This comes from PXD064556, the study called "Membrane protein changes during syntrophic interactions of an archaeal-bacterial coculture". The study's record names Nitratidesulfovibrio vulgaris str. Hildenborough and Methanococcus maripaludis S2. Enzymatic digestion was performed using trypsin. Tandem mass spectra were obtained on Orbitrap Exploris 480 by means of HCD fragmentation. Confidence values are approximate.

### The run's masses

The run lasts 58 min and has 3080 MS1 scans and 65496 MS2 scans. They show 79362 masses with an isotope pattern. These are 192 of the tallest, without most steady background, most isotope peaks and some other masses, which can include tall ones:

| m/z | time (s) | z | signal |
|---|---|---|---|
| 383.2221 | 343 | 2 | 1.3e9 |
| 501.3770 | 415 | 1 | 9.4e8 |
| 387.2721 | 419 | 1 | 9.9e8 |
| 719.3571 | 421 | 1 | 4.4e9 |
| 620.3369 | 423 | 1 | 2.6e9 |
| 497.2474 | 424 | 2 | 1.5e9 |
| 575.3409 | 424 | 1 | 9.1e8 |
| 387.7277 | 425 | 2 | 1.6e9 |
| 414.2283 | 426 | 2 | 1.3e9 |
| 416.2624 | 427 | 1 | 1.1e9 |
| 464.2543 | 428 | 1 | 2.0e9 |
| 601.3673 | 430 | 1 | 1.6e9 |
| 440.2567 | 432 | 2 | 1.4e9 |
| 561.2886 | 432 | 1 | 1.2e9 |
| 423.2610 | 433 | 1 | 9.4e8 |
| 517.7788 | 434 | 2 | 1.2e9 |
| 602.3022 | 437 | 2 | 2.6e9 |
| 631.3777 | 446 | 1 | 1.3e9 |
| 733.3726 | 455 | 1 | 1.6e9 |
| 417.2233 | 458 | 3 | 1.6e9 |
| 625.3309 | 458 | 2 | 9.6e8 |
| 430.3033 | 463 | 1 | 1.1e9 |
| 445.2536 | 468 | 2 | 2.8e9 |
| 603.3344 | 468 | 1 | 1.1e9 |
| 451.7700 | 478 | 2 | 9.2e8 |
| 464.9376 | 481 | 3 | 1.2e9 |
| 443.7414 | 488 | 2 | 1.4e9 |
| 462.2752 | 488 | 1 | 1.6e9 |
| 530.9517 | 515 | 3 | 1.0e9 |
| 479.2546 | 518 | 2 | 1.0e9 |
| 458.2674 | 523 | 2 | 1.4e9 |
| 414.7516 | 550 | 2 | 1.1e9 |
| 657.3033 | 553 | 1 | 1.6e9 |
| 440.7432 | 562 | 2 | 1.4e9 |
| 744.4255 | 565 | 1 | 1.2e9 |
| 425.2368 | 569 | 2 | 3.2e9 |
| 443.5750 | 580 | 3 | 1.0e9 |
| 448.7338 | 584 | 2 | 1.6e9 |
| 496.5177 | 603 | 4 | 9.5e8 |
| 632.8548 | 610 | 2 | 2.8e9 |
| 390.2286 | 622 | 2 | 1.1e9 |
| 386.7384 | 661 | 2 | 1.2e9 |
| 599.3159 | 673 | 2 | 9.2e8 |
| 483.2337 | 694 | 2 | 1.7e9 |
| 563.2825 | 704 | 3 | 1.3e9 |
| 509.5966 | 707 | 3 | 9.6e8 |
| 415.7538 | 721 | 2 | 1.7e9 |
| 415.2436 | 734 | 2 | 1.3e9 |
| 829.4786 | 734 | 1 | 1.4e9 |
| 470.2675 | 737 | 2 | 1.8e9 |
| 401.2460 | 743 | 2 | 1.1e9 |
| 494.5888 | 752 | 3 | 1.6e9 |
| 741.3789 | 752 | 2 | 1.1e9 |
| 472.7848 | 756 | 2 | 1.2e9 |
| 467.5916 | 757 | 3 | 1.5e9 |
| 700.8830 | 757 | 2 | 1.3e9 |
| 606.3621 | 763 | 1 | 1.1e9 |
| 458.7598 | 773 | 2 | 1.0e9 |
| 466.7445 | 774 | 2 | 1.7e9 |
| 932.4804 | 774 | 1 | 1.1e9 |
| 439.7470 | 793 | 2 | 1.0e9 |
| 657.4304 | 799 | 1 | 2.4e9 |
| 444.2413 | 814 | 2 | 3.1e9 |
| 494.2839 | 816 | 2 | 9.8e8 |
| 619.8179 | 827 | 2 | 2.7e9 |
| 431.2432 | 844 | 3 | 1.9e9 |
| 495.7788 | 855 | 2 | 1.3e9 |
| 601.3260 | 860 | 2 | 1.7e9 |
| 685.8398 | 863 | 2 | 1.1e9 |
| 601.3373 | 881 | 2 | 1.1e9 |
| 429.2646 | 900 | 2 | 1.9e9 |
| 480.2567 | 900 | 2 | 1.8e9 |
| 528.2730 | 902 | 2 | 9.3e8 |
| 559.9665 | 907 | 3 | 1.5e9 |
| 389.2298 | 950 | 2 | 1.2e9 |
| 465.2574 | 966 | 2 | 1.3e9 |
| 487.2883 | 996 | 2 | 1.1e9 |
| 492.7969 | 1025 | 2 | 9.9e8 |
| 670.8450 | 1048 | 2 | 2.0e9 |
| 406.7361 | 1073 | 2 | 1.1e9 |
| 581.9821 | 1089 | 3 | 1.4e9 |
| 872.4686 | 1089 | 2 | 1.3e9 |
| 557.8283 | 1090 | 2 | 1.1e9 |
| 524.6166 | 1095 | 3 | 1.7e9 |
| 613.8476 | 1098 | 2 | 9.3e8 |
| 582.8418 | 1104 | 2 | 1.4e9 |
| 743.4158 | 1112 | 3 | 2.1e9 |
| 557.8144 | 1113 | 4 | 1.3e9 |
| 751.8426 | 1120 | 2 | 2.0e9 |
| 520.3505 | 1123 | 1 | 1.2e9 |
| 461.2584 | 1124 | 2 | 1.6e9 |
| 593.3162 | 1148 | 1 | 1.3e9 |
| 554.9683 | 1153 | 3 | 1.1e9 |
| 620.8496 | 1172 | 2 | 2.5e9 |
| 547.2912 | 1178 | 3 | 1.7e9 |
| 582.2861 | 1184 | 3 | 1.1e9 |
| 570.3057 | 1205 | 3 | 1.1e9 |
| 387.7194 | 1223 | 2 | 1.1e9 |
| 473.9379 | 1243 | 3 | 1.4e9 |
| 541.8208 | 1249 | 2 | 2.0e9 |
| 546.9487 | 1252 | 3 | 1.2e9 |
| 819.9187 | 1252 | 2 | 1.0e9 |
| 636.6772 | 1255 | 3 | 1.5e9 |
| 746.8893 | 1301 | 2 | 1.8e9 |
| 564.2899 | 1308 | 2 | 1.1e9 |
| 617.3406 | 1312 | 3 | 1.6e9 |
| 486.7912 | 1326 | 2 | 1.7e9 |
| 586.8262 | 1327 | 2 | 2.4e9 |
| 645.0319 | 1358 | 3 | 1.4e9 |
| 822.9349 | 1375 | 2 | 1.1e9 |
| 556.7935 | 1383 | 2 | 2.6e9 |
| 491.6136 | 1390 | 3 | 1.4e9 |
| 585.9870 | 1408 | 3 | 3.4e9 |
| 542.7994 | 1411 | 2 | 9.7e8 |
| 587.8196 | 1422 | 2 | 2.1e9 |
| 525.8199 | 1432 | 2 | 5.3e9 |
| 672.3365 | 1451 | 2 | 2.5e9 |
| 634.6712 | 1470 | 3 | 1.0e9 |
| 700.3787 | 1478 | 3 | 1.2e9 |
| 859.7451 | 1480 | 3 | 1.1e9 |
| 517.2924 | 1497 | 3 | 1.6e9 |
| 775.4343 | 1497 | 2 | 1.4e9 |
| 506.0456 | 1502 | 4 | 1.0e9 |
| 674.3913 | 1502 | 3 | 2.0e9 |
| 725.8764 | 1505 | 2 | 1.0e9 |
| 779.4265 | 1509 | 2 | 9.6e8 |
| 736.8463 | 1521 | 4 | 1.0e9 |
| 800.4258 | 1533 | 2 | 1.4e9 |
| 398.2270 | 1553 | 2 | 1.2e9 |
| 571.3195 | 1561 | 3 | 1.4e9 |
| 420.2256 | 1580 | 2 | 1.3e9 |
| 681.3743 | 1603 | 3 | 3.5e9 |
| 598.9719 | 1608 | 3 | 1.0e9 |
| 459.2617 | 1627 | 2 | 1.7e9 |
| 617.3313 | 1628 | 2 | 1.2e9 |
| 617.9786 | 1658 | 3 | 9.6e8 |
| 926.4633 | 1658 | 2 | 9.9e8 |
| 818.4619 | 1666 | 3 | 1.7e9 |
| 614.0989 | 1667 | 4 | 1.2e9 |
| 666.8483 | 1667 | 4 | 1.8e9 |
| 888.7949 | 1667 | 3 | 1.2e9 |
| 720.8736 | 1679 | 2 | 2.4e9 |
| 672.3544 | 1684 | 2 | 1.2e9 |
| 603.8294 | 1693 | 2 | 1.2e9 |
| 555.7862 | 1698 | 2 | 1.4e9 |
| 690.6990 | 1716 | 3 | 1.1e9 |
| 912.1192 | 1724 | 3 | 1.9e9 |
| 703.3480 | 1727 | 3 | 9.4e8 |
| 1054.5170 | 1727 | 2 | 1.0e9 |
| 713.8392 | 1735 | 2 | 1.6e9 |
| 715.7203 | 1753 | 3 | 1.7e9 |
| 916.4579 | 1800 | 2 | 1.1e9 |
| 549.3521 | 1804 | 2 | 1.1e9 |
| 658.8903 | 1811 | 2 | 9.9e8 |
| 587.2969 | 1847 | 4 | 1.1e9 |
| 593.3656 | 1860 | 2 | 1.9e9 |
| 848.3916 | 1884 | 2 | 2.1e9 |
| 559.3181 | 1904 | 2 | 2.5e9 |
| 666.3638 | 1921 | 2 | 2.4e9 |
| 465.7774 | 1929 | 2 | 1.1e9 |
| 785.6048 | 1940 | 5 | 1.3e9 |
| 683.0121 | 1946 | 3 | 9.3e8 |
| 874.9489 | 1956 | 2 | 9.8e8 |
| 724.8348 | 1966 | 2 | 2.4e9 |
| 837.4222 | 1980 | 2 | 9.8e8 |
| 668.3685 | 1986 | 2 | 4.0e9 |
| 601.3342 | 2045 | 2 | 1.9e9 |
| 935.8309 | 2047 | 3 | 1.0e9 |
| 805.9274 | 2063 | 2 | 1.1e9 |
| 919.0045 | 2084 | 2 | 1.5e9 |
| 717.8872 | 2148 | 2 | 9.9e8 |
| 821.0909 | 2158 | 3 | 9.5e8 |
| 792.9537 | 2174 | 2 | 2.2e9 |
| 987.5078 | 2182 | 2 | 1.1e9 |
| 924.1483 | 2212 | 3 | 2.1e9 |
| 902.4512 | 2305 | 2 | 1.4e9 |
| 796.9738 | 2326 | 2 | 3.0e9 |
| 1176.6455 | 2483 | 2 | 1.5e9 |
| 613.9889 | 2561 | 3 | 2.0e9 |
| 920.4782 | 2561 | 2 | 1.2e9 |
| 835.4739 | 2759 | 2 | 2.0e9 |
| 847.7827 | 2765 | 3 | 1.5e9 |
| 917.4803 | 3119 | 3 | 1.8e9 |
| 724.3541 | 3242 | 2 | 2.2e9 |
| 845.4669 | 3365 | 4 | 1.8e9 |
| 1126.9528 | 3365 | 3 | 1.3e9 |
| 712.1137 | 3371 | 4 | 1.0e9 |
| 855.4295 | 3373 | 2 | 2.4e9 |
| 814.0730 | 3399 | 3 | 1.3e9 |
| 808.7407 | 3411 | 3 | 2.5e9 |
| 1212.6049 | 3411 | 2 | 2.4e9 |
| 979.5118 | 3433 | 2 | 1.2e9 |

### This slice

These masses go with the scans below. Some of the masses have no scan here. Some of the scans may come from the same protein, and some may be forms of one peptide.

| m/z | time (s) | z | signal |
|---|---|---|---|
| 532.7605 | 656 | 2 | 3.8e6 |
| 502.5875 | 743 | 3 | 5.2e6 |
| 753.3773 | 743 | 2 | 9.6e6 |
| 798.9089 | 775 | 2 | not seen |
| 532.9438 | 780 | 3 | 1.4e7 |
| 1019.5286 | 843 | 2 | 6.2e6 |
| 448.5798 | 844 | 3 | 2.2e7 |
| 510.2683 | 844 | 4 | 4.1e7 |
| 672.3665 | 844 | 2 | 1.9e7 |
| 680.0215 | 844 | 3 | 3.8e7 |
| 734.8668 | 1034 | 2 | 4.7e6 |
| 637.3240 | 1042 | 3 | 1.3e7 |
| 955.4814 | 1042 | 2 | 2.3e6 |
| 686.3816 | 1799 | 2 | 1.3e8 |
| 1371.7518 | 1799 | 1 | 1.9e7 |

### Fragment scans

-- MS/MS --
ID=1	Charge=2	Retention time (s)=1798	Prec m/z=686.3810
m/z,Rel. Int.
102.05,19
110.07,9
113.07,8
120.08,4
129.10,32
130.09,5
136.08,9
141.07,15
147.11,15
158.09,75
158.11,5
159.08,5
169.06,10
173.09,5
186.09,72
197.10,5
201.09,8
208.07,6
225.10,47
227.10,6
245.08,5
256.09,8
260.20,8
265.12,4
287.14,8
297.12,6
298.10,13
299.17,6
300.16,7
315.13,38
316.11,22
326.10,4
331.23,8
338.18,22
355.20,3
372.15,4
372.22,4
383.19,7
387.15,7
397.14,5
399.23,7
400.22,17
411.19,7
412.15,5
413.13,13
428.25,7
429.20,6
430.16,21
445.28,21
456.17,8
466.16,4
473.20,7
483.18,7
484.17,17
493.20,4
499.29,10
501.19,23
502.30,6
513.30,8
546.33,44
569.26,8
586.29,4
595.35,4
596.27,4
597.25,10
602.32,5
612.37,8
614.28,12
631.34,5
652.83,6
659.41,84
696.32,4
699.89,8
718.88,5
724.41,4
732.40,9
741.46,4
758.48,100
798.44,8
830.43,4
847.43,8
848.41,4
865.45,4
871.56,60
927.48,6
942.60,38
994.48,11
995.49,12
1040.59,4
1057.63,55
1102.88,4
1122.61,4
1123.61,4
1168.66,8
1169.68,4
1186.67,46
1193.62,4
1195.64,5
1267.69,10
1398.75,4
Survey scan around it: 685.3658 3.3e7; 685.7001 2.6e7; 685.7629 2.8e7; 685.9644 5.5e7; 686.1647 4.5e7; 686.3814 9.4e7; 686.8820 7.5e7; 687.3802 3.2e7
Top hit: NAEDALVLTNAIK
Estimated probability: 0.99
Competing matches: none found
Protein: Glutamyl-tRNA(Gln) amidotransferase subunit A (gatA, Q6LX43)
Fragment annotation: imm. E (102.05); y1-H2O (129.10); y1-NH3 (130.09); y1 (147.11); a2 (158.09); b2-NH3 (169.06); int(AE-CO) (173.09); b2 (186.09); int(AE) (201.09); int(ED) (245.08); y2 (260.20); a3 (287.14); b3-H2O (297.12); b3-NH3 (298.10); int(NAI) (299.17); int(DAL) (300.16); b3 (315.13); int(AED) (316.11); y3 (331.23); int(AEDA) (387.15); int(DALV) (399.23); int(LTNA) (400.22); b4-H2O (412.15); b4-NH3 (413.13); y4-NH3 (428.25); int(EDAL) (429.20); b4 (430.16); y4 (445.28); a5 (473.20); b5-H2O (483.18); b5-NH3 (484.17); b5 (501.19); y5 (546.33); a6 (586.29); b6-H2O (596.27); b6-NH3 (597.25); b6 (614.28); y6 (659.41); b7-NH3 (696.32); y7-NH3 (741.46); y7 (758.48); y8 (871.56); b9 (927.48); y9 (942.60); y10 (1057.63); y11-H2O (1168.66); y11 (1186.67)

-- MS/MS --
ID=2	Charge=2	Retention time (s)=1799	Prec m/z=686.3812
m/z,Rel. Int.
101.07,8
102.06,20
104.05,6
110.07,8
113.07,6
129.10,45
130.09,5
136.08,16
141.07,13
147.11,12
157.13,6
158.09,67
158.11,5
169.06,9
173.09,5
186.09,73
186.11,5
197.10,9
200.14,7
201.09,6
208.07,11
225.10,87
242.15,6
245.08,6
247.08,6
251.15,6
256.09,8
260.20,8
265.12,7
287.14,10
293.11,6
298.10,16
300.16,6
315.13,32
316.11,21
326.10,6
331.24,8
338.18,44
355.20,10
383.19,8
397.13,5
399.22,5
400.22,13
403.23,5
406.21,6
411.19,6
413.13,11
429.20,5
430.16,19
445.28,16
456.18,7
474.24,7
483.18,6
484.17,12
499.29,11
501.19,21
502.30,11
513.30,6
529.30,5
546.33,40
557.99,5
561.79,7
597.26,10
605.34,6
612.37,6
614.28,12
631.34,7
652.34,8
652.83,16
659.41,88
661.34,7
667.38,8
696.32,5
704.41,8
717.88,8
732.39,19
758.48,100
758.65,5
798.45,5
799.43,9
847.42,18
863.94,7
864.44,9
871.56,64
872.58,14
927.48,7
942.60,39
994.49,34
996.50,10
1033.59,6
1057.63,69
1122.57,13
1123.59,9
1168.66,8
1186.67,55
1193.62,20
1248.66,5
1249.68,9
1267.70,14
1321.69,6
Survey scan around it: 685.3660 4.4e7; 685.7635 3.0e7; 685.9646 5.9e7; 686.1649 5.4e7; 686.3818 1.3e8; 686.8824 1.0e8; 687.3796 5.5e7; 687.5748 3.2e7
The same precursor as scan 1 and at about the same time. The peaks in common include that scan's y4, y5, y6, y7, y8, y9, y10 and y11.
Top hit: NAEDALVLTNAIK
Estimated probability: 0.99
Competing matches: none found
Protein: Glutamyl-tRNA(Gln) amidotransferase subunit A (gatA, Q6LX43)
Fragment annotation: imm. E (102.06); y1-H2O (129.10); y1-NH3 (130.09); y1 (147.11); a2 (158.09); b2-NH3 (169.06); int(AE-CO) (173.09); b2 (186.09); int(AE) (201.09); int(ED) (245.08); y2 (260.20); a3 (287.14); b3-NH3 (298.10); int(DAL) (300.16); b3 (315.13); int(AED) (316.11); y3 (331.24); int(DALV) (399.22); int(LTNA) (400.22); b4-NH3 (413.13); int(EDAL) (429.20); b4 (430.16); y4 (445.28); b5-H2O (483.18); b5-NH3 (484.17); b5 (501.19); y5-NH3 (529.30); y5 (546.33); b6-NH3 (597.26); b6 (614.28); y6 (659.41); b7-NH3 (696.32); y7 (758.48); y8 (871.56); b9 (927.48); y9 (942.60); y10 (1057.63); y11-H2O (1168.66); y11 (1186.67)

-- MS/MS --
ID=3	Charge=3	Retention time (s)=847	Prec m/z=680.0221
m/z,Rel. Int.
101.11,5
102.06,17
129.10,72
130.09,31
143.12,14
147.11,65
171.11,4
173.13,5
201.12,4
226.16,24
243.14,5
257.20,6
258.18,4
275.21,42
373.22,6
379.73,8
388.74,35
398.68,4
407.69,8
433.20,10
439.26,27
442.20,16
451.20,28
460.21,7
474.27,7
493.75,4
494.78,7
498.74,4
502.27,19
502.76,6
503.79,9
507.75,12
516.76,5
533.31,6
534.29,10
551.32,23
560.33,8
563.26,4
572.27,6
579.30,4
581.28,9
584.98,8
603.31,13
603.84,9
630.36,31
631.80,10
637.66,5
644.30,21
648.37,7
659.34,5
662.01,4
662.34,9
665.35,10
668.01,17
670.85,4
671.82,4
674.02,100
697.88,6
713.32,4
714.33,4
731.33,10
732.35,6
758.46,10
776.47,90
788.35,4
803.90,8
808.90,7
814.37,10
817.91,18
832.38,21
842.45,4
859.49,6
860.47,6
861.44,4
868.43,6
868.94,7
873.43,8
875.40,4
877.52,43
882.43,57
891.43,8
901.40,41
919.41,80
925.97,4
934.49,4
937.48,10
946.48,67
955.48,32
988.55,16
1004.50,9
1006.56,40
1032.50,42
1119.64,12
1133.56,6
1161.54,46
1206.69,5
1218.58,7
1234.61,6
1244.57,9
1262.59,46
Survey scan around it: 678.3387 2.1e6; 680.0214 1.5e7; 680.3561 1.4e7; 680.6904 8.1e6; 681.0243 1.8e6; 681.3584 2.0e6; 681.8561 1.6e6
Top hit: GIDRSDSTSLETPKFEKK
Estimated probability: 0.99
Competing matches: none found
Protein: Glutamyl-tRNA(Gln) amidotransferase subunit A (gatA, Q6LX43)
Fragment annotation: imm. K (101.11); imm. E (102.06); y1-H2O (129.10); y1-NH3 (130.09); a2 (143.12); y1 (147.11); b2 (171.11); int(SL-CO) (173.13); int(SL) (201.12); int(PK) (226.16); int(LE) (243.14); y2-H2O (257.20); y2-NH3 (258.18); y2 (275.21); int(PKF) (373.22); y6-H2O(2+) (379.73); y6(2+) (388.74); b8-H2O(2+) (407.69); y7(2+) (439.26); b9-H2O(2+) (451.20); b9(2+) (460.21); int(TPKF) (474.27); y8-H2O(2+) (494.78); int(PKFE) (502.27); y8(2+) (503.79); b10-H2O(2+) (507.75); b10(2+) (516.76); y4-H2O (533.31); y4-NH3 (534.29); y4 (551.32); y9(2+) (560.33); b11-H2O(2+) (572.27); b11(2+) (581.28); y15(3+) (584.98); y10(2+) (603.84); int(PKFEK) (630.36); b12(2+) (631.80); b6 (644.30); precursor-H2O(3+) (674.02); y12(2+) (697.88); b7-H2O (713.32); b7 (731.33); y6-H2O (758.46); y6 (776.47); b15-H2O(2+) (808.90); b8-H2O (814.37); b15(2+) (817.91); b8 (832.38); b16-H2O(2+) (873.43); y7 (877.52); b16(2+) (882.43); b9-H2O (901.40); b9 (919.41); y16-NH3(2+) (925.97); b17-H2O(2+) (937.48); b17(2+) (946.48); y8-H2O (988.55); a10 (1004.50); y8 (1006.56); b10 (1032.50); y9 (1119.64); b11 (1161.54); b12-H2O (1244.57); b12 (1262.59)

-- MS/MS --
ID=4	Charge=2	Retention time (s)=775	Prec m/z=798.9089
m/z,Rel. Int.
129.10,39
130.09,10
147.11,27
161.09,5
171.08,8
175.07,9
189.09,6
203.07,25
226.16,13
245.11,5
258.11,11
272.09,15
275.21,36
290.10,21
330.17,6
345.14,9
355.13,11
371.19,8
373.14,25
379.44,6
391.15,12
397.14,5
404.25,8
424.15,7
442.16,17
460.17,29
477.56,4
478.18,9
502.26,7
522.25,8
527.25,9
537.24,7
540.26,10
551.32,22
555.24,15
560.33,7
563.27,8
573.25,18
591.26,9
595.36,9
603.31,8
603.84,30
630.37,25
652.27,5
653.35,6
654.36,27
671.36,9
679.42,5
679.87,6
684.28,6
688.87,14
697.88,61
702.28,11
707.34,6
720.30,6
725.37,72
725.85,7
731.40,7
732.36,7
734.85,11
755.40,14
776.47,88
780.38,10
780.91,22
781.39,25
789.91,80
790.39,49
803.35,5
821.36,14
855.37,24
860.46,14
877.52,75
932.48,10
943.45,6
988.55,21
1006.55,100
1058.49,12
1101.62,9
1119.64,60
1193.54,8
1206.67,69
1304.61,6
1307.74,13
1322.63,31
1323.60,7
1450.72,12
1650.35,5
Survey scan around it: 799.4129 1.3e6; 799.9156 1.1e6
Against scan 3, this peptide measures about 441.24 Da lighter. Recurring here: that scan's y4, y6, y7, y8, y9, y9(2+), y10(2+) and y12(2+). Shifted by that mass: that scan's b6 to 203.07 (b2 here), b7 to 290.10 (b3 here), b9 to 478.18 (b5 here), b10 to 591.26 (b6 here), b11 to 720.30 (b7 here).
Top hit: SDSTSLETPKFEKK
Estimated probability: 0.99
Competing matches: none found
Protein: Glutamyl-tRNA(Gln) amidotransferase subunit A (gatA, Q6LX43)
Fragment annotation: y1-H2O (129.10); y1-NH3 (130.09); y1 (147.11); int(ST-CO) (161.09); int(ST-H2O) (171.08); a2 (175.07); int(ST) (189.09); b2 (203.07); int(PK) (226.16); b3-H2O (272.09); y2 (275.21); b3 (290.10); b4-H2O (373.14); y3 (404.25); b5-H2O (460.17); b5 (478.18); y4 (551.32); y9(2+) (560.33); a6 (563.27); b6-H2O (573.25); b6 (591.26); y10(2+) (603.84); int(PKFEK) (630.37); y11(2+) (654.36); y5 (679.42); y12-H2O(2+) (688.87); y12(2+) (697.88); b7 (720.30); b13(2+) (725.85); y13(2+) (755.40); y6 (776.47); precursor-H2O(2+) (789.91); precursor-NH3(2+) (790.39); b8 (821.36); y7 (877.52); y8-H2O (988.55); y8 (1006.55); y9-H2O (1101.62); y9 (1119.64); y10 (1206.67); b12-H2O (1304.61); b12 (1322.63); b13 (1450.72)

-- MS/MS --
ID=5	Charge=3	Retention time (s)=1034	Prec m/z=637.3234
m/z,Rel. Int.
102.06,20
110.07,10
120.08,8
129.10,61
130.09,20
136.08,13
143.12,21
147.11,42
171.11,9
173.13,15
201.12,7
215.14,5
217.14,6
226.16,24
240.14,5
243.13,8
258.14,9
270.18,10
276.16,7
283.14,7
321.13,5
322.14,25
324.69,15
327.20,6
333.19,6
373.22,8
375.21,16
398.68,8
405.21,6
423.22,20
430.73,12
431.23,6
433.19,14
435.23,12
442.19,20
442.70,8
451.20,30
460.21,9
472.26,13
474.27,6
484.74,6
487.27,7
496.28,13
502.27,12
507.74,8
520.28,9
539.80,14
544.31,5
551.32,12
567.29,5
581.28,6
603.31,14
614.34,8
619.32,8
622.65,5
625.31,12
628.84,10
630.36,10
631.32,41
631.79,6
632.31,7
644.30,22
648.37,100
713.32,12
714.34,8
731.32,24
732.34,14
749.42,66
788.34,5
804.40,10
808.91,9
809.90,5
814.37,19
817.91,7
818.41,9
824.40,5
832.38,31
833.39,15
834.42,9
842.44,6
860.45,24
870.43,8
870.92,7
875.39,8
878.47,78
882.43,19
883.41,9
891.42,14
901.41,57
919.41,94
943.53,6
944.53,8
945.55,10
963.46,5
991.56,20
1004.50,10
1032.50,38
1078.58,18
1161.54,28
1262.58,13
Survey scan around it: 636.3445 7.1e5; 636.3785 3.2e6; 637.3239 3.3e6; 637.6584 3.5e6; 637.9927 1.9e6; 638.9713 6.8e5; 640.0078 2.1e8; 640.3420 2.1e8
Relative to scan 3, this peptide measures about 128.10 Da lighter. Recurring here: scan 3's b10, b11, b11(2+), b12, b12(2+), b15(2+), b16(2+) and y1. Moved by the same mass, divided by the ion's charge: that scan's y4 to 423.22 (y3 here), y6 to 648.37 (y5 here), y6(2+) to 324.69 (y5(2+) here), y7 to 749.42 (y6 here), y7(2+) to 375.21 (y6(2+) here).
Top hit: GIDRSDSTSLETPKFEK
Estimated probability: 0.99
Competing matches: none found
Protein: Glutamyl-tRNA(Gln) amidotransferase subunit A (gatA, Q6LX43)
Fragment annotation: imm. E (102.06); imm. F (120.08); y1-H2O (129.10); y1-NH3 (130.09); a2 (143.12); y1 (147.11); b2 (171.11); int(SL-CO) (173.13); int(SL) (201.12); int(LE-CO) (215.14); int(PK) (226.16); int(LE) (243.13); a3 (258.14); y2 (276.16); y5(2+) (324.69); int(TPK) (327.20); int(PKF) (373.22); y6(2+) (375.21); y3-H2O (405.21); y3 (423.22); y7-H2O(2+) (430.73); y7-NH3(2+) (431.23); b9-H2O(2+) (451.20); b9(2+) (460.21); y8-H2O(2+) (487.27); y8(2+) (496.28); int(PKFE) (502.27); b10-H2O(2+) (507.74); y9(2+) (539.80); y4 (551.32); b11(2+) (581.28); y11-NH3(2+) (625.31); y5-H2O (630.36); precursor-H2O(3+) (631.32); b12(2+) (631.79); b6 (644.30); y5 (648.37); b7-H2O (713.32); b7 (731.32); y6 (749.42); y14-NH3(2+) (804.40); b15-H2O(2+) (808.91); b8-H2O (814.37); b15(2+) (817.91); b15(2+) 13C (818.41); b8 (832.38); y7-H2O (860.45); y15(2+) (870.43); y7 (878.47); b16(2+) (882.43); a9 (891.42); b9-H2O (901.41); b9 (919.41); y8 (991.56); a10 (1004.50); b10 (1032.50); y9 (1078.58); b11 (1161.54); b12 (1262.58)

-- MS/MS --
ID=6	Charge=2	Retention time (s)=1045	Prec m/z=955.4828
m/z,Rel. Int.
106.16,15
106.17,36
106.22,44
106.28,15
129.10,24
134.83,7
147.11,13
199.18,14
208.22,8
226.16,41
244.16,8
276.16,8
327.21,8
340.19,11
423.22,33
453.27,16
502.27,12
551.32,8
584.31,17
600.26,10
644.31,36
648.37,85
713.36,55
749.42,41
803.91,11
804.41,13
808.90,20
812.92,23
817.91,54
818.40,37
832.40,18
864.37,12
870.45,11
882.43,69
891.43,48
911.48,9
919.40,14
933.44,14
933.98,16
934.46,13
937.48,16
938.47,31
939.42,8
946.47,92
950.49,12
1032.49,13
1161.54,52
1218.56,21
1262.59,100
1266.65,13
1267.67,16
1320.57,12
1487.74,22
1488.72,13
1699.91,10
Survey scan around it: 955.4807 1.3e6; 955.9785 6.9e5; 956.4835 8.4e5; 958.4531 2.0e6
Same neutral mass as scan 5, at another charge and at about the same time. Recurring here: that scan's b15(2+), b16(2+), y1, y2, y3, y4, y5 and y6.
Top hit: GIDRSDSTSLETPKFEK
Estimated probability: 0.99
Competing matches: none found
Protein: Glutamyl-tRNA(Gln) amidotransferase subunit A (gatA, Q6LX43)
Fragment annotation: y1-H2O (129.10); y1 (147.11); int(PK) (226.16); y2 (276.16); int(TPK) (327.21); y3 (423.22); int(PKFE) (502.27); y4 (551.32); b6 (644.31); y5 (648.37); y6 (749.42); y14-H2O(2+) (803.91); y14-NH3(2+) (804.41); b15-H2O(2+) (808.90); y14(2+) (812.92); b15(2+) (817.91); b16(2+) (882.43); b9 (919.40); precursor-H2O(2+) (946.47); b10 (1032.49); b11 (1161.54); b12 (1262.59); y11 (1266.65); b14 (1487.74)

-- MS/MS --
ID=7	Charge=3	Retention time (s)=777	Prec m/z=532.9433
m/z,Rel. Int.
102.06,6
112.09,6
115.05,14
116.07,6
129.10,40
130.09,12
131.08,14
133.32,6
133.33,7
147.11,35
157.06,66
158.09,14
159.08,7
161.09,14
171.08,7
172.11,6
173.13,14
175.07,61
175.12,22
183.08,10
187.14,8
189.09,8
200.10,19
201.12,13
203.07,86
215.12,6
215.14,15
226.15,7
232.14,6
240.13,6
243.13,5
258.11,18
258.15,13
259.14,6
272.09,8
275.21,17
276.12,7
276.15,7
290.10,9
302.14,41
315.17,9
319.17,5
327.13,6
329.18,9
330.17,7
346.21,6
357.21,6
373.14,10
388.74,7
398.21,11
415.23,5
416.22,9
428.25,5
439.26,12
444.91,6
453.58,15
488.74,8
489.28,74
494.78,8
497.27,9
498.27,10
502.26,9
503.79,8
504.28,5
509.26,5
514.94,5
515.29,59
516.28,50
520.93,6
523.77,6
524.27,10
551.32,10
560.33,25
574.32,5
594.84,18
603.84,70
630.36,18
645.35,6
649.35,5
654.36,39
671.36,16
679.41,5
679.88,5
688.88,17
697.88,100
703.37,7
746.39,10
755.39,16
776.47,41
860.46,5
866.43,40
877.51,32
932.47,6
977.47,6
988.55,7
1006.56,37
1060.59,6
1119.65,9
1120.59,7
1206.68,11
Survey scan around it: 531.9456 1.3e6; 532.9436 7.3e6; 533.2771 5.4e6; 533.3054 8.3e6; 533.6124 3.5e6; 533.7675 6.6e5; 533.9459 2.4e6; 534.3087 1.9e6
The same neutral mass as scan 4, in a different charge state and at about the same time. Shared peaks include that scan's y8, y9, y9(2+), y10, y10(2+), y11(2+), y12(2+) and y13(2+).
Top hit: SDSTSLETPKFEKK
Estimated probability: 0.99
Competing matches: none found
Protein: Glutamyl-tRNA(Gln) amidotransferase subunit A (gatA, Q6LX43)
Fragment annotation: imm. E (102.06); y1-H2O (129.10); y1-NH3 (130.09); y1 (147.11); int(ST-CO) (161.09); int(ST-H2O) (171.08); int(SL-CO) (173.13); a2 (175.07); int(ST) (189.09); int(SL) (201.12); b2 (203.07); int(LE-CO) (215.14); int(PK) (226.15); int(EK-H2O) (240.13); int(LE) (243.13); int(STS-H2O) (258.11); int(EK) (258.15); b3-H2O (272.09); y2 (275.21); int(STS) (276.12); b3 (290.10); int(SLE) (330.17); b4-H2O (373.14); y6(2+) (388.74); y7(2+) (439.26); y8-H2O(2+) (494.78); y8(2+) (503.79); y4 (551.32); y9(2+) (560.33); y10-H2O(2+) (594.84); y10(2+) (603.84); int(PKFEK) (630.36); y11-H2O(2+) (645.35); y11(2+) (654.36); y5 (679.41); y12-H2O(2+) (688.88); y12(2+) (697.88); y13-H2O(2+) (746.39); y13(2+) (755.39); y6 (776.47); y7 (877.51); y8-H2O (988.55); y8 (1006.56); y9 (1119.65); y10 (1206.68)

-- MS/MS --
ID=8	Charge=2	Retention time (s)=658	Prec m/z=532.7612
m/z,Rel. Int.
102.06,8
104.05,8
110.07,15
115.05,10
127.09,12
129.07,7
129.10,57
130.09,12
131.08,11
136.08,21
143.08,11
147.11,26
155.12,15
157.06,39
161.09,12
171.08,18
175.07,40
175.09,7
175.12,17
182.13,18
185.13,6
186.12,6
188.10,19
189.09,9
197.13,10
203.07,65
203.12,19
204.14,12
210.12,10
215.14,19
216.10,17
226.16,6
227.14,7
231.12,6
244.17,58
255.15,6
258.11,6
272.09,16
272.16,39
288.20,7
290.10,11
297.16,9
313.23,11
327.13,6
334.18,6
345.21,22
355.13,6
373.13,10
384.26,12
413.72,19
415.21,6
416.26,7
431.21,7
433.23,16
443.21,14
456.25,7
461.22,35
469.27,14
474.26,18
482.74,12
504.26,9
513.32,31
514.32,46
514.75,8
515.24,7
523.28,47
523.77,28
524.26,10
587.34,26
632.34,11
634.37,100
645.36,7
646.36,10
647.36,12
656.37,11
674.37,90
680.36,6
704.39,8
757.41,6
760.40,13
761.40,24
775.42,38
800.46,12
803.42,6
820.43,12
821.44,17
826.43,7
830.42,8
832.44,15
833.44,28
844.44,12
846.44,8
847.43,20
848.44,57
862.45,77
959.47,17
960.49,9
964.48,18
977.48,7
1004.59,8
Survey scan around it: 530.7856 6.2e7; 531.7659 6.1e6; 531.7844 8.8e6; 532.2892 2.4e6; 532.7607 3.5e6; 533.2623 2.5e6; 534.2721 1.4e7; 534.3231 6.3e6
Against scan 4, this peptide measures about 532.30 Da lighter. Recurring here: scan 4's b2, b3 and y1. Shifted by that mass: scan 4's y6 to 244.17 (y2 here), y7 to 345.21 (y3 here), y8 to 474.26 (y4 here), y9 to 587.34 (y5 here), y10 to 674.37 (y6 here).
Top hit: SDSTSLETPK
Estimated probability: 0.99
Competing matches: none found
Protein: Glutamyl-tRNA(Gln) amidotransferase subunit A (gatA, Q6LX43)
Fragment annotation: imm. E (102.06); y1-H2O (129.10); y1-NH3 (130.09); y1 (147.11); a2 (175.07); b2 (203.07); y2-H2O (226.16); y2-NH3 (227.14); y2 (244.17); b3-H2O (272.09); b3 (290.10); y3 (345.21); b4-H2O (373.13); int(TSLE) (431.21); y4-H2O (456.25); y4 (474.26); y5 (587.34); y6-H2O (656.37); y6 (674.37); y7-H2O (757.41); y7 (775.42); y8-H2O (844.44); y8 (862.45); y9-H2O (959.47); y9 (977.48)

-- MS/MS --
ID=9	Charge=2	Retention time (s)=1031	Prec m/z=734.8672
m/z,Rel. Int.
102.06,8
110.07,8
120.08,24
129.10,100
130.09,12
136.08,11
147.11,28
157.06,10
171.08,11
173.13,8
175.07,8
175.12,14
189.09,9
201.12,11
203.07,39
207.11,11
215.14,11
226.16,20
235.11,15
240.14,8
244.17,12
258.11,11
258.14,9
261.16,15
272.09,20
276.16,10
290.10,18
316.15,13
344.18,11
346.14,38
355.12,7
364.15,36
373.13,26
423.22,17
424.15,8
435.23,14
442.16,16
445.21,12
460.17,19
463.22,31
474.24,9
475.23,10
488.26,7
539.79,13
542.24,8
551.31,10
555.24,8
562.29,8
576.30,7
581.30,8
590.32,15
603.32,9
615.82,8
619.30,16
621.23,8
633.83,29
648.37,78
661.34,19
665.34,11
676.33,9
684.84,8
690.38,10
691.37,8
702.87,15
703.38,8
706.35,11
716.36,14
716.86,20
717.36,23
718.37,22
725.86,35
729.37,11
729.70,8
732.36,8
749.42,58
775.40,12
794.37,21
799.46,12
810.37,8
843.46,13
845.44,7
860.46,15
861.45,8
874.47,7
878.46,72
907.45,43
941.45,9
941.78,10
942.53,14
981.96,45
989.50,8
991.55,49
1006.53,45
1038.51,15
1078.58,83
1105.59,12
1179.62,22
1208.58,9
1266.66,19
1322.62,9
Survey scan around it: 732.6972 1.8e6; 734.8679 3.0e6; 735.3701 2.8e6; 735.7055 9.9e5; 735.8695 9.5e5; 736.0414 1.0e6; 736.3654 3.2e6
Relative to scan 4, this peptide measures about 128.08 Da lighter. Recurring here: scan 4's b2, b3, b12 and y1. Moved by the same mass: scan 4's y6 to 648.37 (y5 here), y7 to 749.42 (y6 here), y8 to 878.46 (y7 here), y9 to 991.55 (y8 here), y10 to 1078.58 (y9 here).
Top hit: SDSTSLETPKFEK
Estimated probability: 0.99
Competing matches: none found
Protein: Glutamyl-tRNA(Gln) amidotransferase subunit A (gatA, Q6LX43)
Fragment annotation: imm. E (102.06); imm. F (120.08); y1-H2O (129.10); y1-NH3 (130.09); y1 (147.11); int(ST-H2O) (171.08); int(SL-CO) (173.13); a2 (175.07); int(ST) (189.09); int(SL) (201.12); b2 (203.07); int(PK) (226.16); y2-H2O (258.14); b3-H2O (272.09); y2 (276.16); b3 (290.10); int(LET) (344.18); b4-H2O (373.13); y3 (423.22); b5-H2O (460.17); y9(2+) (539.79); y4 (551.31); y10-H2O(2+) (581.30); y10(2+) (590.32); y11(2+) (633.83); y5 (648.37); precursor-H2O(2+) (725.86); y6 (749.42); y7-H2O (860.46); y7-NH3 (861.45); y7 (878.46); y8 (991.55); y9 (1078.58); y10 (1179.62); y11 (1266.66); b12 (1322.62)

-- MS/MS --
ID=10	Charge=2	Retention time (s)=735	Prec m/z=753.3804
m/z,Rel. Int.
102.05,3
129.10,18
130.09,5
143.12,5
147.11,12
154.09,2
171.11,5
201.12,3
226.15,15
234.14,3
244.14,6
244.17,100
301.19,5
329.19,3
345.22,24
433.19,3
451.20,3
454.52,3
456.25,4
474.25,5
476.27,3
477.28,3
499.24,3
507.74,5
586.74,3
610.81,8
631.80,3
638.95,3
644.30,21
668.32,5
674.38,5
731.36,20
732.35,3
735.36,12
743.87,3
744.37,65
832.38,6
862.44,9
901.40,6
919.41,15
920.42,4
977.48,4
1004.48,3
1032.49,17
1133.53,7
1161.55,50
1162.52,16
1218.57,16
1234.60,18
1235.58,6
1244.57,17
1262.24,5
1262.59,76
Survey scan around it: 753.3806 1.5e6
Against scan 5, the neutral mass is about 404.20 Da lighter. The peaks in common include that scan's b6, b8, b9, b10, b11, b12, b12(2+) and y1. Moved by the same mass, divided by the ion's charge: scan 5's y5 to 244.17 (y2 here), y6 to 345.22 (y3 here), y9 to 674.38 (y6 here), y15(2+) to 668.32 (y12(2+) here).
Top hit: GIDRSDSTSLETPK
Estimated probability: 0.99
Competing matches: none found
Protein: Glutamyl-tRNA(Gln) amidotransferase subunit A (gatA, Q6LX43)
Fragment annotation: imm. E (102.05); y1-H2O (129.10); y1-NH3 (130.09); a2 (143.12); y1 (147.11); b2 (171.11); int(SL) (201.12); y2-H2O (226.15); y2 (244.17); y3 (345.22); b9-H2O(2+) (451.20); y4-H2O (456.25); y4 (474.25); b10-H2O(2+) (507.74); y11(2+) (610.81); b12(2+) (631.80); b6 (644.30); y12(2+) (668.32); y6 (674.38); precursor-H2O(2+) (744.37); b8 (832.38); y8 (862.44); b9-H2O (901.40); b9 (919.41); y9 (977.48); b10 (1032.49); b11 (1161.55); b12-H2O (1244.57); b12 (1262.59)

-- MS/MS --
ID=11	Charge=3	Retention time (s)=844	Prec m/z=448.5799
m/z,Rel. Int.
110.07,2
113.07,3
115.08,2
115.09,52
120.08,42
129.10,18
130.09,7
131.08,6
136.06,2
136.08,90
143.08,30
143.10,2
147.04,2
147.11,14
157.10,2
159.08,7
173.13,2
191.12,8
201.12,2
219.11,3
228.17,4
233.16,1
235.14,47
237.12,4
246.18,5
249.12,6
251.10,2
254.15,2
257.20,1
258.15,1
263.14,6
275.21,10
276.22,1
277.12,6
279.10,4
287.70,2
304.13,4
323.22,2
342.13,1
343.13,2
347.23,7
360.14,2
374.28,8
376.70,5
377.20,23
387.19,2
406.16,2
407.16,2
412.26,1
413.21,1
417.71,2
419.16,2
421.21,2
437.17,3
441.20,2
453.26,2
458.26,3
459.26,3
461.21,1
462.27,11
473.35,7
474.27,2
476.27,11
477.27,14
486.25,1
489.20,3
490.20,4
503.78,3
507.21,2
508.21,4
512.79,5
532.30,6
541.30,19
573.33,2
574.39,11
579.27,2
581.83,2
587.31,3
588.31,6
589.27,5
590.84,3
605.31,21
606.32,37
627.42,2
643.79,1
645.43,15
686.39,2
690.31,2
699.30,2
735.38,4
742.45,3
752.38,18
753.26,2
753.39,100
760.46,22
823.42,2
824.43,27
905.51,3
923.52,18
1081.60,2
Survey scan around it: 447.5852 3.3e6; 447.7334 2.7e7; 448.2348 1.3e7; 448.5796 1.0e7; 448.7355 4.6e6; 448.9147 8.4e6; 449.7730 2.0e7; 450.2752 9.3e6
Top hit: YVGTYDATVVKK
Estimated probability: 0.99
Competing matches: none found
Protein: Glutamyl-tRNA(Gln) amidotransferase subunit A (gatA, Q6LX43)
Fragment annotation: y1-H2O (129.10); y1-NH3 (130.09); imm. Y (136.08); y1 (147.11); a2 (235.14); y2-H2O (257.20); int(VGT) (258.15); b2 (263.14); y2 (275.21); y5(2+) (287.70); y6(2+) (323.22); y3 (374.28); int(DATV) (387.19); b4 (421.21); int(GTYD) (437.17); y8-H2O(2+) (453.26); y8(2+) (462.27); y4 (473.35); y9-H2O(2+) (503.78); y9(2+) (512.79); y10(2+) (541.30); y5 (574.39); y11-H2O(2+) (581.83); y11(2+) (590.84); y6-H2O (627.42); y6 (645.43); b6 (699.30); y7-H2O (742.45); y7 (760.46); y8-H2O (905.51); y8 (923.52)
Likely also present: AAFEETVK/2 at m/z 447.73, with b2 (143.08); y2 (246.18); y3 (347.23); y4 (476.27); y5 (605.31); y6 (752.38); y7 (823.42)

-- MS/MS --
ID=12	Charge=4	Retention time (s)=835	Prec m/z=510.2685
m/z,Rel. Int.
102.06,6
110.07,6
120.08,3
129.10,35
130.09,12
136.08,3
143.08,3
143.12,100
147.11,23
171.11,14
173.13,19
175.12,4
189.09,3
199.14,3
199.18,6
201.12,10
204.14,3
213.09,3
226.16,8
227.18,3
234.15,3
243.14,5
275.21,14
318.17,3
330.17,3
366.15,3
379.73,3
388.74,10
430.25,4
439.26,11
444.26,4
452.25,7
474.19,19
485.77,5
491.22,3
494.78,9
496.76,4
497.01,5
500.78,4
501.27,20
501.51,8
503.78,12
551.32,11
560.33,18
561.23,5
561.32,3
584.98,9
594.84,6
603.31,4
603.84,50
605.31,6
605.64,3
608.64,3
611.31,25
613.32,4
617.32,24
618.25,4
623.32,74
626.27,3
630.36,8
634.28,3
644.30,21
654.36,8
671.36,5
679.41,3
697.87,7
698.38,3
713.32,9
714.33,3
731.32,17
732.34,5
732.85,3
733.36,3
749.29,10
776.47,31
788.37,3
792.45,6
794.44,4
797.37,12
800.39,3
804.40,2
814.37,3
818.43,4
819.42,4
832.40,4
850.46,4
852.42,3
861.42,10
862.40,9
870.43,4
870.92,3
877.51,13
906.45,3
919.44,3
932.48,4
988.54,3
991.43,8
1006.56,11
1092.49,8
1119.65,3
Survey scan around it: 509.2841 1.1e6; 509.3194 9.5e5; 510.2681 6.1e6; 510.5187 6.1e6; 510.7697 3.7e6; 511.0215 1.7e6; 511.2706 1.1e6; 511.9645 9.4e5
The same neutral mass as scan 3, at another charge and at about the same time. The peaks in common include that scan's y7, y7(2+), y8, y8(2+), y9, y9(2+), y10(2+) and y15(3+).
Top hit: GIDRSDSTSLETPKFEKK
Estimated probability: 0.99
Competing matches: none found
Protein: Glutamyl-tRNA(Gln) amidotransferase subunit A (gatA, Q6LX43)
Fragment annotation: imm. E (102.06); imm. F (120.08); y1-H2O (129.10); y1-NH3 (130.09); a2 (143.12); y1 (147.11); b2 (171.11); int(SL-CO) (173.13); int(ST) (189.09); int(SL) (201.12); int(PK) (226.16); int(LE) (243.14); y2 (275.21); int(SLE) (330.17); y6-H2O(2+) (379.73); y6(2+) (388.74); y7-H2O(2+) (430.25); y7(2+) (439.26); int(DRSD) (474.19); y8-H2O(2+) (494.78); y8(2+) (503.78); y4 (551.32); y9(2+) (560.33); y15(3+) (584.98); y10-H2O(2+) (594.84); y10(2+) (603.84); y16(3+) (623.32); int(PKFEK) (630.36); b6 (644.30); y11(2+) (654.36); y5 (679.41); b7-H2O (713.32); y6 (776.47); b8-H2O (814.37); y7 (877.51); y8-H2O (988.54); y8 (1006.56); y9 (1119.65)

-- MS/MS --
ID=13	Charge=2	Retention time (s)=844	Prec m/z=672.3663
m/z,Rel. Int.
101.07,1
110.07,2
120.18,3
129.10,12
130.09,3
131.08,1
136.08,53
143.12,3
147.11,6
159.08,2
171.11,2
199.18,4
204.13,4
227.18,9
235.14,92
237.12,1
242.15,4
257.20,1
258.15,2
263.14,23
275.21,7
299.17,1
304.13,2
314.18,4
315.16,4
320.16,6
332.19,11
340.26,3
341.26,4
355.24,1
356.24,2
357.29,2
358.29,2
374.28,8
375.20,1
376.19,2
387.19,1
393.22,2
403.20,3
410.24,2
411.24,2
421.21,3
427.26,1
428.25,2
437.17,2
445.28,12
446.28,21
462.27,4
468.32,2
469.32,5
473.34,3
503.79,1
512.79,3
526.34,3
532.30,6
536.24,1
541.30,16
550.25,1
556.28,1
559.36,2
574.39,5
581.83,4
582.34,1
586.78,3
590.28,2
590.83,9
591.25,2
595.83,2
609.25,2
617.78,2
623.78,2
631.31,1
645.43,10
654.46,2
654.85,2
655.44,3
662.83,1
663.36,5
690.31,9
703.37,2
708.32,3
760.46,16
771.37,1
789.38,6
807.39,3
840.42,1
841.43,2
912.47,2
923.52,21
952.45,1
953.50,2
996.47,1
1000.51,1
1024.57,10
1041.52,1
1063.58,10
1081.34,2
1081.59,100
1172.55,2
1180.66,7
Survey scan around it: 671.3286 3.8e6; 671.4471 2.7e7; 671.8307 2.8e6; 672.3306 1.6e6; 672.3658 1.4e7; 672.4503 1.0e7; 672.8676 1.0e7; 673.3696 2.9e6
The same neutral mass as scan 11, at another charge and at about the same time. Recurring here: that scan's y4, y5, y6, y7, y8, y9(2+), y10(2+) and y11(2+).
Top hit: YVGTYDATVVKK
Estimated probability: 0.99
Competing matches: none found
Protein: Glutamyl-tRNA(Gln) amidotransferase subunit A (gatA, Q6LX43)
Fragment annotation: y1-H2O (129.10); y1-NH3 (130.09); int(GT-CO) (131.08); imm. Y (136.08); y1 (147.11); int(GT) (159.08); a2 (235.14); y2-H2O (257.20); int(VGT) (258.15); b2 (263.14); y2 (275.21); b3 (320.16); y3 (374.28); int(DATV) (387.19); a4 (393.22); b4-H2O (403.20); b4 (421.21); int(GTYD) (437.17); y4 (473.34); y9-H2O(2+) (503.79); y9(2+) (512.79); y10-H2O(2+) (532.30); y10(2+) (541.30); y5 (574.39); y11-H2O(2+) (581.83); y11(2+) (590.83); y6 (645.43); precursor-H2O(2+) (663.36); y7 (760.46); y8 (923.52); b9-H2O (952.45); y9 (1024.57); y10-H2O (1063.58); y10 (1081.59); y11 (1180.66)

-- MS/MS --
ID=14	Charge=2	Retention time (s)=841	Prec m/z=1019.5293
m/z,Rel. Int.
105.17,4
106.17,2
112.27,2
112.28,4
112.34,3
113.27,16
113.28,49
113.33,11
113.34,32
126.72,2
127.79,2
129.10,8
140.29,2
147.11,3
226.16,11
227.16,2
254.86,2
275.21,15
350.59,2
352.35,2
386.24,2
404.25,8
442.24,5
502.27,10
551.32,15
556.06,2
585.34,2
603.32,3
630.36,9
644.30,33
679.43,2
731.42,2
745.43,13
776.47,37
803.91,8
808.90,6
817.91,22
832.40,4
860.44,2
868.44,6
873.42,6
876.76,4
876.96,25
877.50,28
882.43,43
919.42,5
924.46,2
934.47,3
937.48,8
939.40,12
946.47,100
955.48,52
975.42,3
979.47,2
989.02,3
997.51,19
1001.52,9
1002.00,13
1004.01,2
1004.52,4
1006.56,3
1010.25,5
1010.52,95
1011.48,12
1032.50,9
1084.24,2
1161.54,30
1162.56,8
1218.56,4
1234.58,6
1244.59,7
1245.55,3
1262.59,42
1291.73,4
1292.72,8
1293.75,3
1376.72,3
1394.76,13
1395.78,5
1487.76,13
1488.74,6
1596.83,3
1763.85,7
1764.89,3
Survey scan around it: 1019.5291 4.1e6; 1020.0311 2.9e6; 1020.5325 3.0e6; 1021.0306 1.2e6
Same neutral mass as scan 3, in a different charge state and at about the same time. The peaks in common include that scan's b15(2+), b16(2+), b17(2+), y1, y2, y4, y6 and y8.
Top hit: GIDRSDSTSLETPKFEKK
Estimated probability: 0.99
Competing matches: none found
Protein: Glutamyl-tRNA(Gln) amidotransferase subunit A (gatA, Q6LX43)
Fragment annotation: y1-H2O (129.10); y1 (147.11); int(PK) (226.16); y2 (275.21); y3-H2O (386.24); y3 (404.25); b4 (442.24); int(PKFE) (502.27); y4 (551.32); int(PKFEK) (630.36); b6 (644.30); y6 (776.47); b15-H2O(2+) (808.90); b15(2+) (817.91); y15-NH3(2+) (868.44); b16-H2O(2+) (873.42); y15(2+) (876.96); b16(2+) (882.43); b9 (919.42); y16(2+) (934.47); b17-H2O(2+) (937.48); b17(2+) (946.47); y8 (1006.56); precursor-H2O(2+) (1010.52); b10 (1032.50); b11 (1161.54); b12-H2O (1244.59); b12-NH3 (1245.55); b12 (1262.59); y12 (1394.76); b14 (1487.76); y14 (1596.83); b16 (1763.85)

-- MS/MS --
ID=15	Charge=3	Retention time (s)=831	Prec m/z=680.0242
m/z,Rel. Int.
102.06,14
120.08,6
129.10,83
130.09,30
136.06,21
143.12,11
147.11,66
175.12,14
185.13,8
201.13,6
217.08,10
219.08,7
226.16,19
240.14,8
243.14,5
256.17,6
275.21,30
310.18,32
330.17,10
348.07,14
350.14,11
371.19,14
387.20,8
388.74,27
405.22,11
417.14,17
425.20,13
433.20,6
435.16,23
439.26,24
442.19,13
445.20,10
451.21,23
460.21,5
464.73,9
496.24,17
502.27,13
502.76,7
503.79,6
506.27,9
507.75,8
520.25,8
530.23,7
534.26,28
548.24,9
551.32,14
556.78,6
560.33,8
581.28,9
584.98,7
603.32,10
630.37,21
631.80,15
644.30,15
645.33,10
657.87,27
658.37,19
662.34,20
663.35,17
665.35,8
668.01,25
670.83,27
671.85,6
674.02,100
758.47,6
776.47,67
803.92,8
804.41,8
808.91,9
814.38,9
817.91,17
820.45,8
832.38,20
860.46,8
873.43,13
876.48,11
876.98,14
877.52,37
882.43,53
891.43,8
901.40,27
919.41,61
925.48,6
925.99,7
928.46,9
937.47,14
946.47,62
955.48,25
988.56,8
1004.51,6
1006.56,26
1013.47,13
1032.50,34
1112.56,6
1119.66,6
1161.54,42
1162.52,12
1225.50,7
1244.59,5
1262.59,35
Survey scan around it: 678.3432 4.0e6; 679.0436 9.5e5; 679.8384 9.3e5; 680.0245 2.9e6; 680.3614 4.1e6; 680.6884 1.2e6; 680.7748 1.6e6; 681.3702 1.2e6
The same neutral mass as scan 12, at another charge and at about the same time. Shared peaks include scan 12's y6(2+), y7, y7(2+), y8, y8(2+), y9, y9(2+) and y15(3+).
Top hit: GIDRSDSTSLETPKFEKK
Estimated probability: 0.99
Competing matches: none found
Protein: Glutamyl-tRNA(Gln) amidotransferase subunit A (gatA, Q6LX43)
Fragment annotation: imm. E (102.06); imm. F (120.08); y1-H2O (129.10); y1-NH3 (130.09); a2 (143.12); y1 (147.11); int(SL) (201.13); int(PK) (226.16); int(LE) (243.14); y2 (275.21); int(SLE) (330.17); int(KFE-H2O) (387.20); y6(2+) (388.74); int(KFE) (405.22); y7(2+) (439.26); b9-H2O(2+) (451.21); b9(2+) (460.21); int(PKFE) (502.27); y8(2+) (503.79); b10-H2O(2+) (507.75); y4 (551.32); y9(2+) (560.33); b11(2+) (581.28); y15(3+) (584.98); b12(2+) (631.80); b6 (644.30); precursor-H2O(3+) (674.02); y6-H2O (758.47); y6 (776.47); b15-H2O(2+) (808.91); b8-H2O (814.38); b15(2+) (817.91); b8 (832.38); b16-H2O(2+) (873.43); y7 (877.52); b16(2+) (882.43); b9-H2O (901.40); b9 (919.41); y16-H2O(2+) (925.48); b17-H2O(2+) (937.47); b17(2+) (946.47); y8-H2O (988.56); a10 (1004.51); y8 (1006.56); b10 (1032.50); y9 (1119.66); b11 (1161.54); b12-H2O (1244.59); b12 (1262.59)

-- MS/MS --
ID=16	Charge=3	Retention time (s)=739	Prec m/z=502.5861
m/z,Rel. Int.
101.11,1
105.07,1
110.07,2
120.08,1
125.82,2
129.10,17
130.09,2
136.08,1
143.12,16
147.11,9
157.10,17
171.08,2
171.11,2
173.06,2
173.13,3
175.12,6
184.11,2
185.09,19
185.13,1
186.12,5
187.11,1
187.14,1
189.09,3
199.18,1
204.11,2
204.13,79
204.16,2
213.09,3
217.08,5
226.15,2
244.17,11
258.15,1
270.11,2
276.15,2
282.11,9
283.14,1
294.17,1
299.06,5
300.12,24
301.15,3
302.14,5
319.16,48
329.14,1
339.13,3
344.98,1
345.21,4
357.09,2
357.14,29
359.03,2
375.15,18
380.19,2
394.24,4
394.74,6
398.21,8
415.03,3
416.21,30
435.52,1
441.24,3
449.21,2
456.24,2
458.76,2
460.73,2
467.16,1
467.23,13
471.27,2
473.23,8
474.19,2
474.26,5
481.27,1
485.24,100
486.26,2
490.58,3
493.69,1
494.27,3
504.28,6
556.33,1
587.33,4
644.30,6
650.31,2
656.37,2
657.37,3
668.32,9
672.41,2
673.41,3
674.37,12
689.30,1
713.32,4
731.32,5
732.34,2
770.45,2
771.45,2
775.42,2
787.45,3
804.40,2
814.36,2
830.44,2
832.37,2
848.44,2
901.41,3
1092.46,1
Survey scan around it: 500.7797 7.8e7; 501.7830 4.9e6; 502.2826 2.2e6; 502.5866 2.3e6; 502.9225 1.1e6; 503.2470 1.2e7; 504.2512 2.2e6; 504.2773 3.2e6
Same neutral mass as scan 10, at another charge and at about the same time. The peaks in common include scan 10's b6, b8, y1, y2, y3, y4, y6 and y12(2+).
Top hit: GIDRSDSTSLETPK
Estimated probability: 0.99
Competing matches: none found
Protein: Glutamyl-tRNA(Gln) amidotransferase subunit A (gatA, Q6LX43)
Fragment annotation: imm. K (101.11); y1-H2O (129.10); y1-NH3 (130.09); a2 (143.12); y1 (147.11); b2 (171.11); y2-H2O (226.15); y2 (244.17); a3 (258.15); y5(2+) (294.17); y3 (345.21); y4-H2O (456.24); y4 (474.26); y5 (587.33); b6 (644.30); y6-H2O (656.37); y12(2+) (668.32); y6 (674.37); b7-H2O (713.32); b7 (731.32); y7 (775.42); b8-H2O (814.36); b8 (832.37); b9-H2O (901.41)

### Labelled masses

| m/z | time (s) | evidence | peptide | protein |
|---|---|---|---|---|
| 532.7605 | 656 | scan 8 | SDSTSLETPK | gatA |
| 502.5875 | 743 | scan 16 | GIDRSDSTSLETPK | gatA |
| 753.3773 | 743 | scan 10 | GIDRSDSTSLETPK | gatA |
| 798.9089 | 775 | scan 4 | SDSTSLETPKFEKK | gatA |
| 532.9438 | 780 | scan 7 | SDSTSLETPKFEKK | gatA |
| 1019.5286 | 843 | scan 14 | GIDRSDSTSLETPKFEKK | gatA |
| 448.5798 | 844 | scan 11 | YVGTYDATVVKK | gatA |
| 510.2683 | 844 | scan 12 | GIDRSDSTSLETPKFEKK | gatA |
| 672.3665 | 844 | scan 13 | YVGTYDATVVKK | gatA |
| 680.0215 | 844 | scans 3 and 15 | GIDRSDSTSLETPKFEKK | gatA |
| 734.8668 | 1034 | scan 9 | SDSTSLETPKFEK | gatA |
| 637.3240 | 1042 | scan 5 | GIDRSDSTSLETPKFEK | gatA |
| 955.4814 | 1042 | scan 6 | GIDRSDSTSLETPKFEK | gatA |
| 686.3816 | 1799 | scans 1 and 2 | NAEDALVLTNAIK | gatA |
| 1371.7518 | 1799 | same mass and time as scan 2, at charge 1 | NAEDALVLTNAIK | gatA |

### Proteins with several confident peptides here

- Scans 1, 2, 3, 4, 5, 6, 7, 8, 9, 10, 11, 12, 13, 14, 15 and 16: 8 peptides of Glutamyl-tRNA(Gln) amidotransferase subunit A (gatA, Q6LX43). These scans cover residues 75-86 and 195-225 of its 431 residues.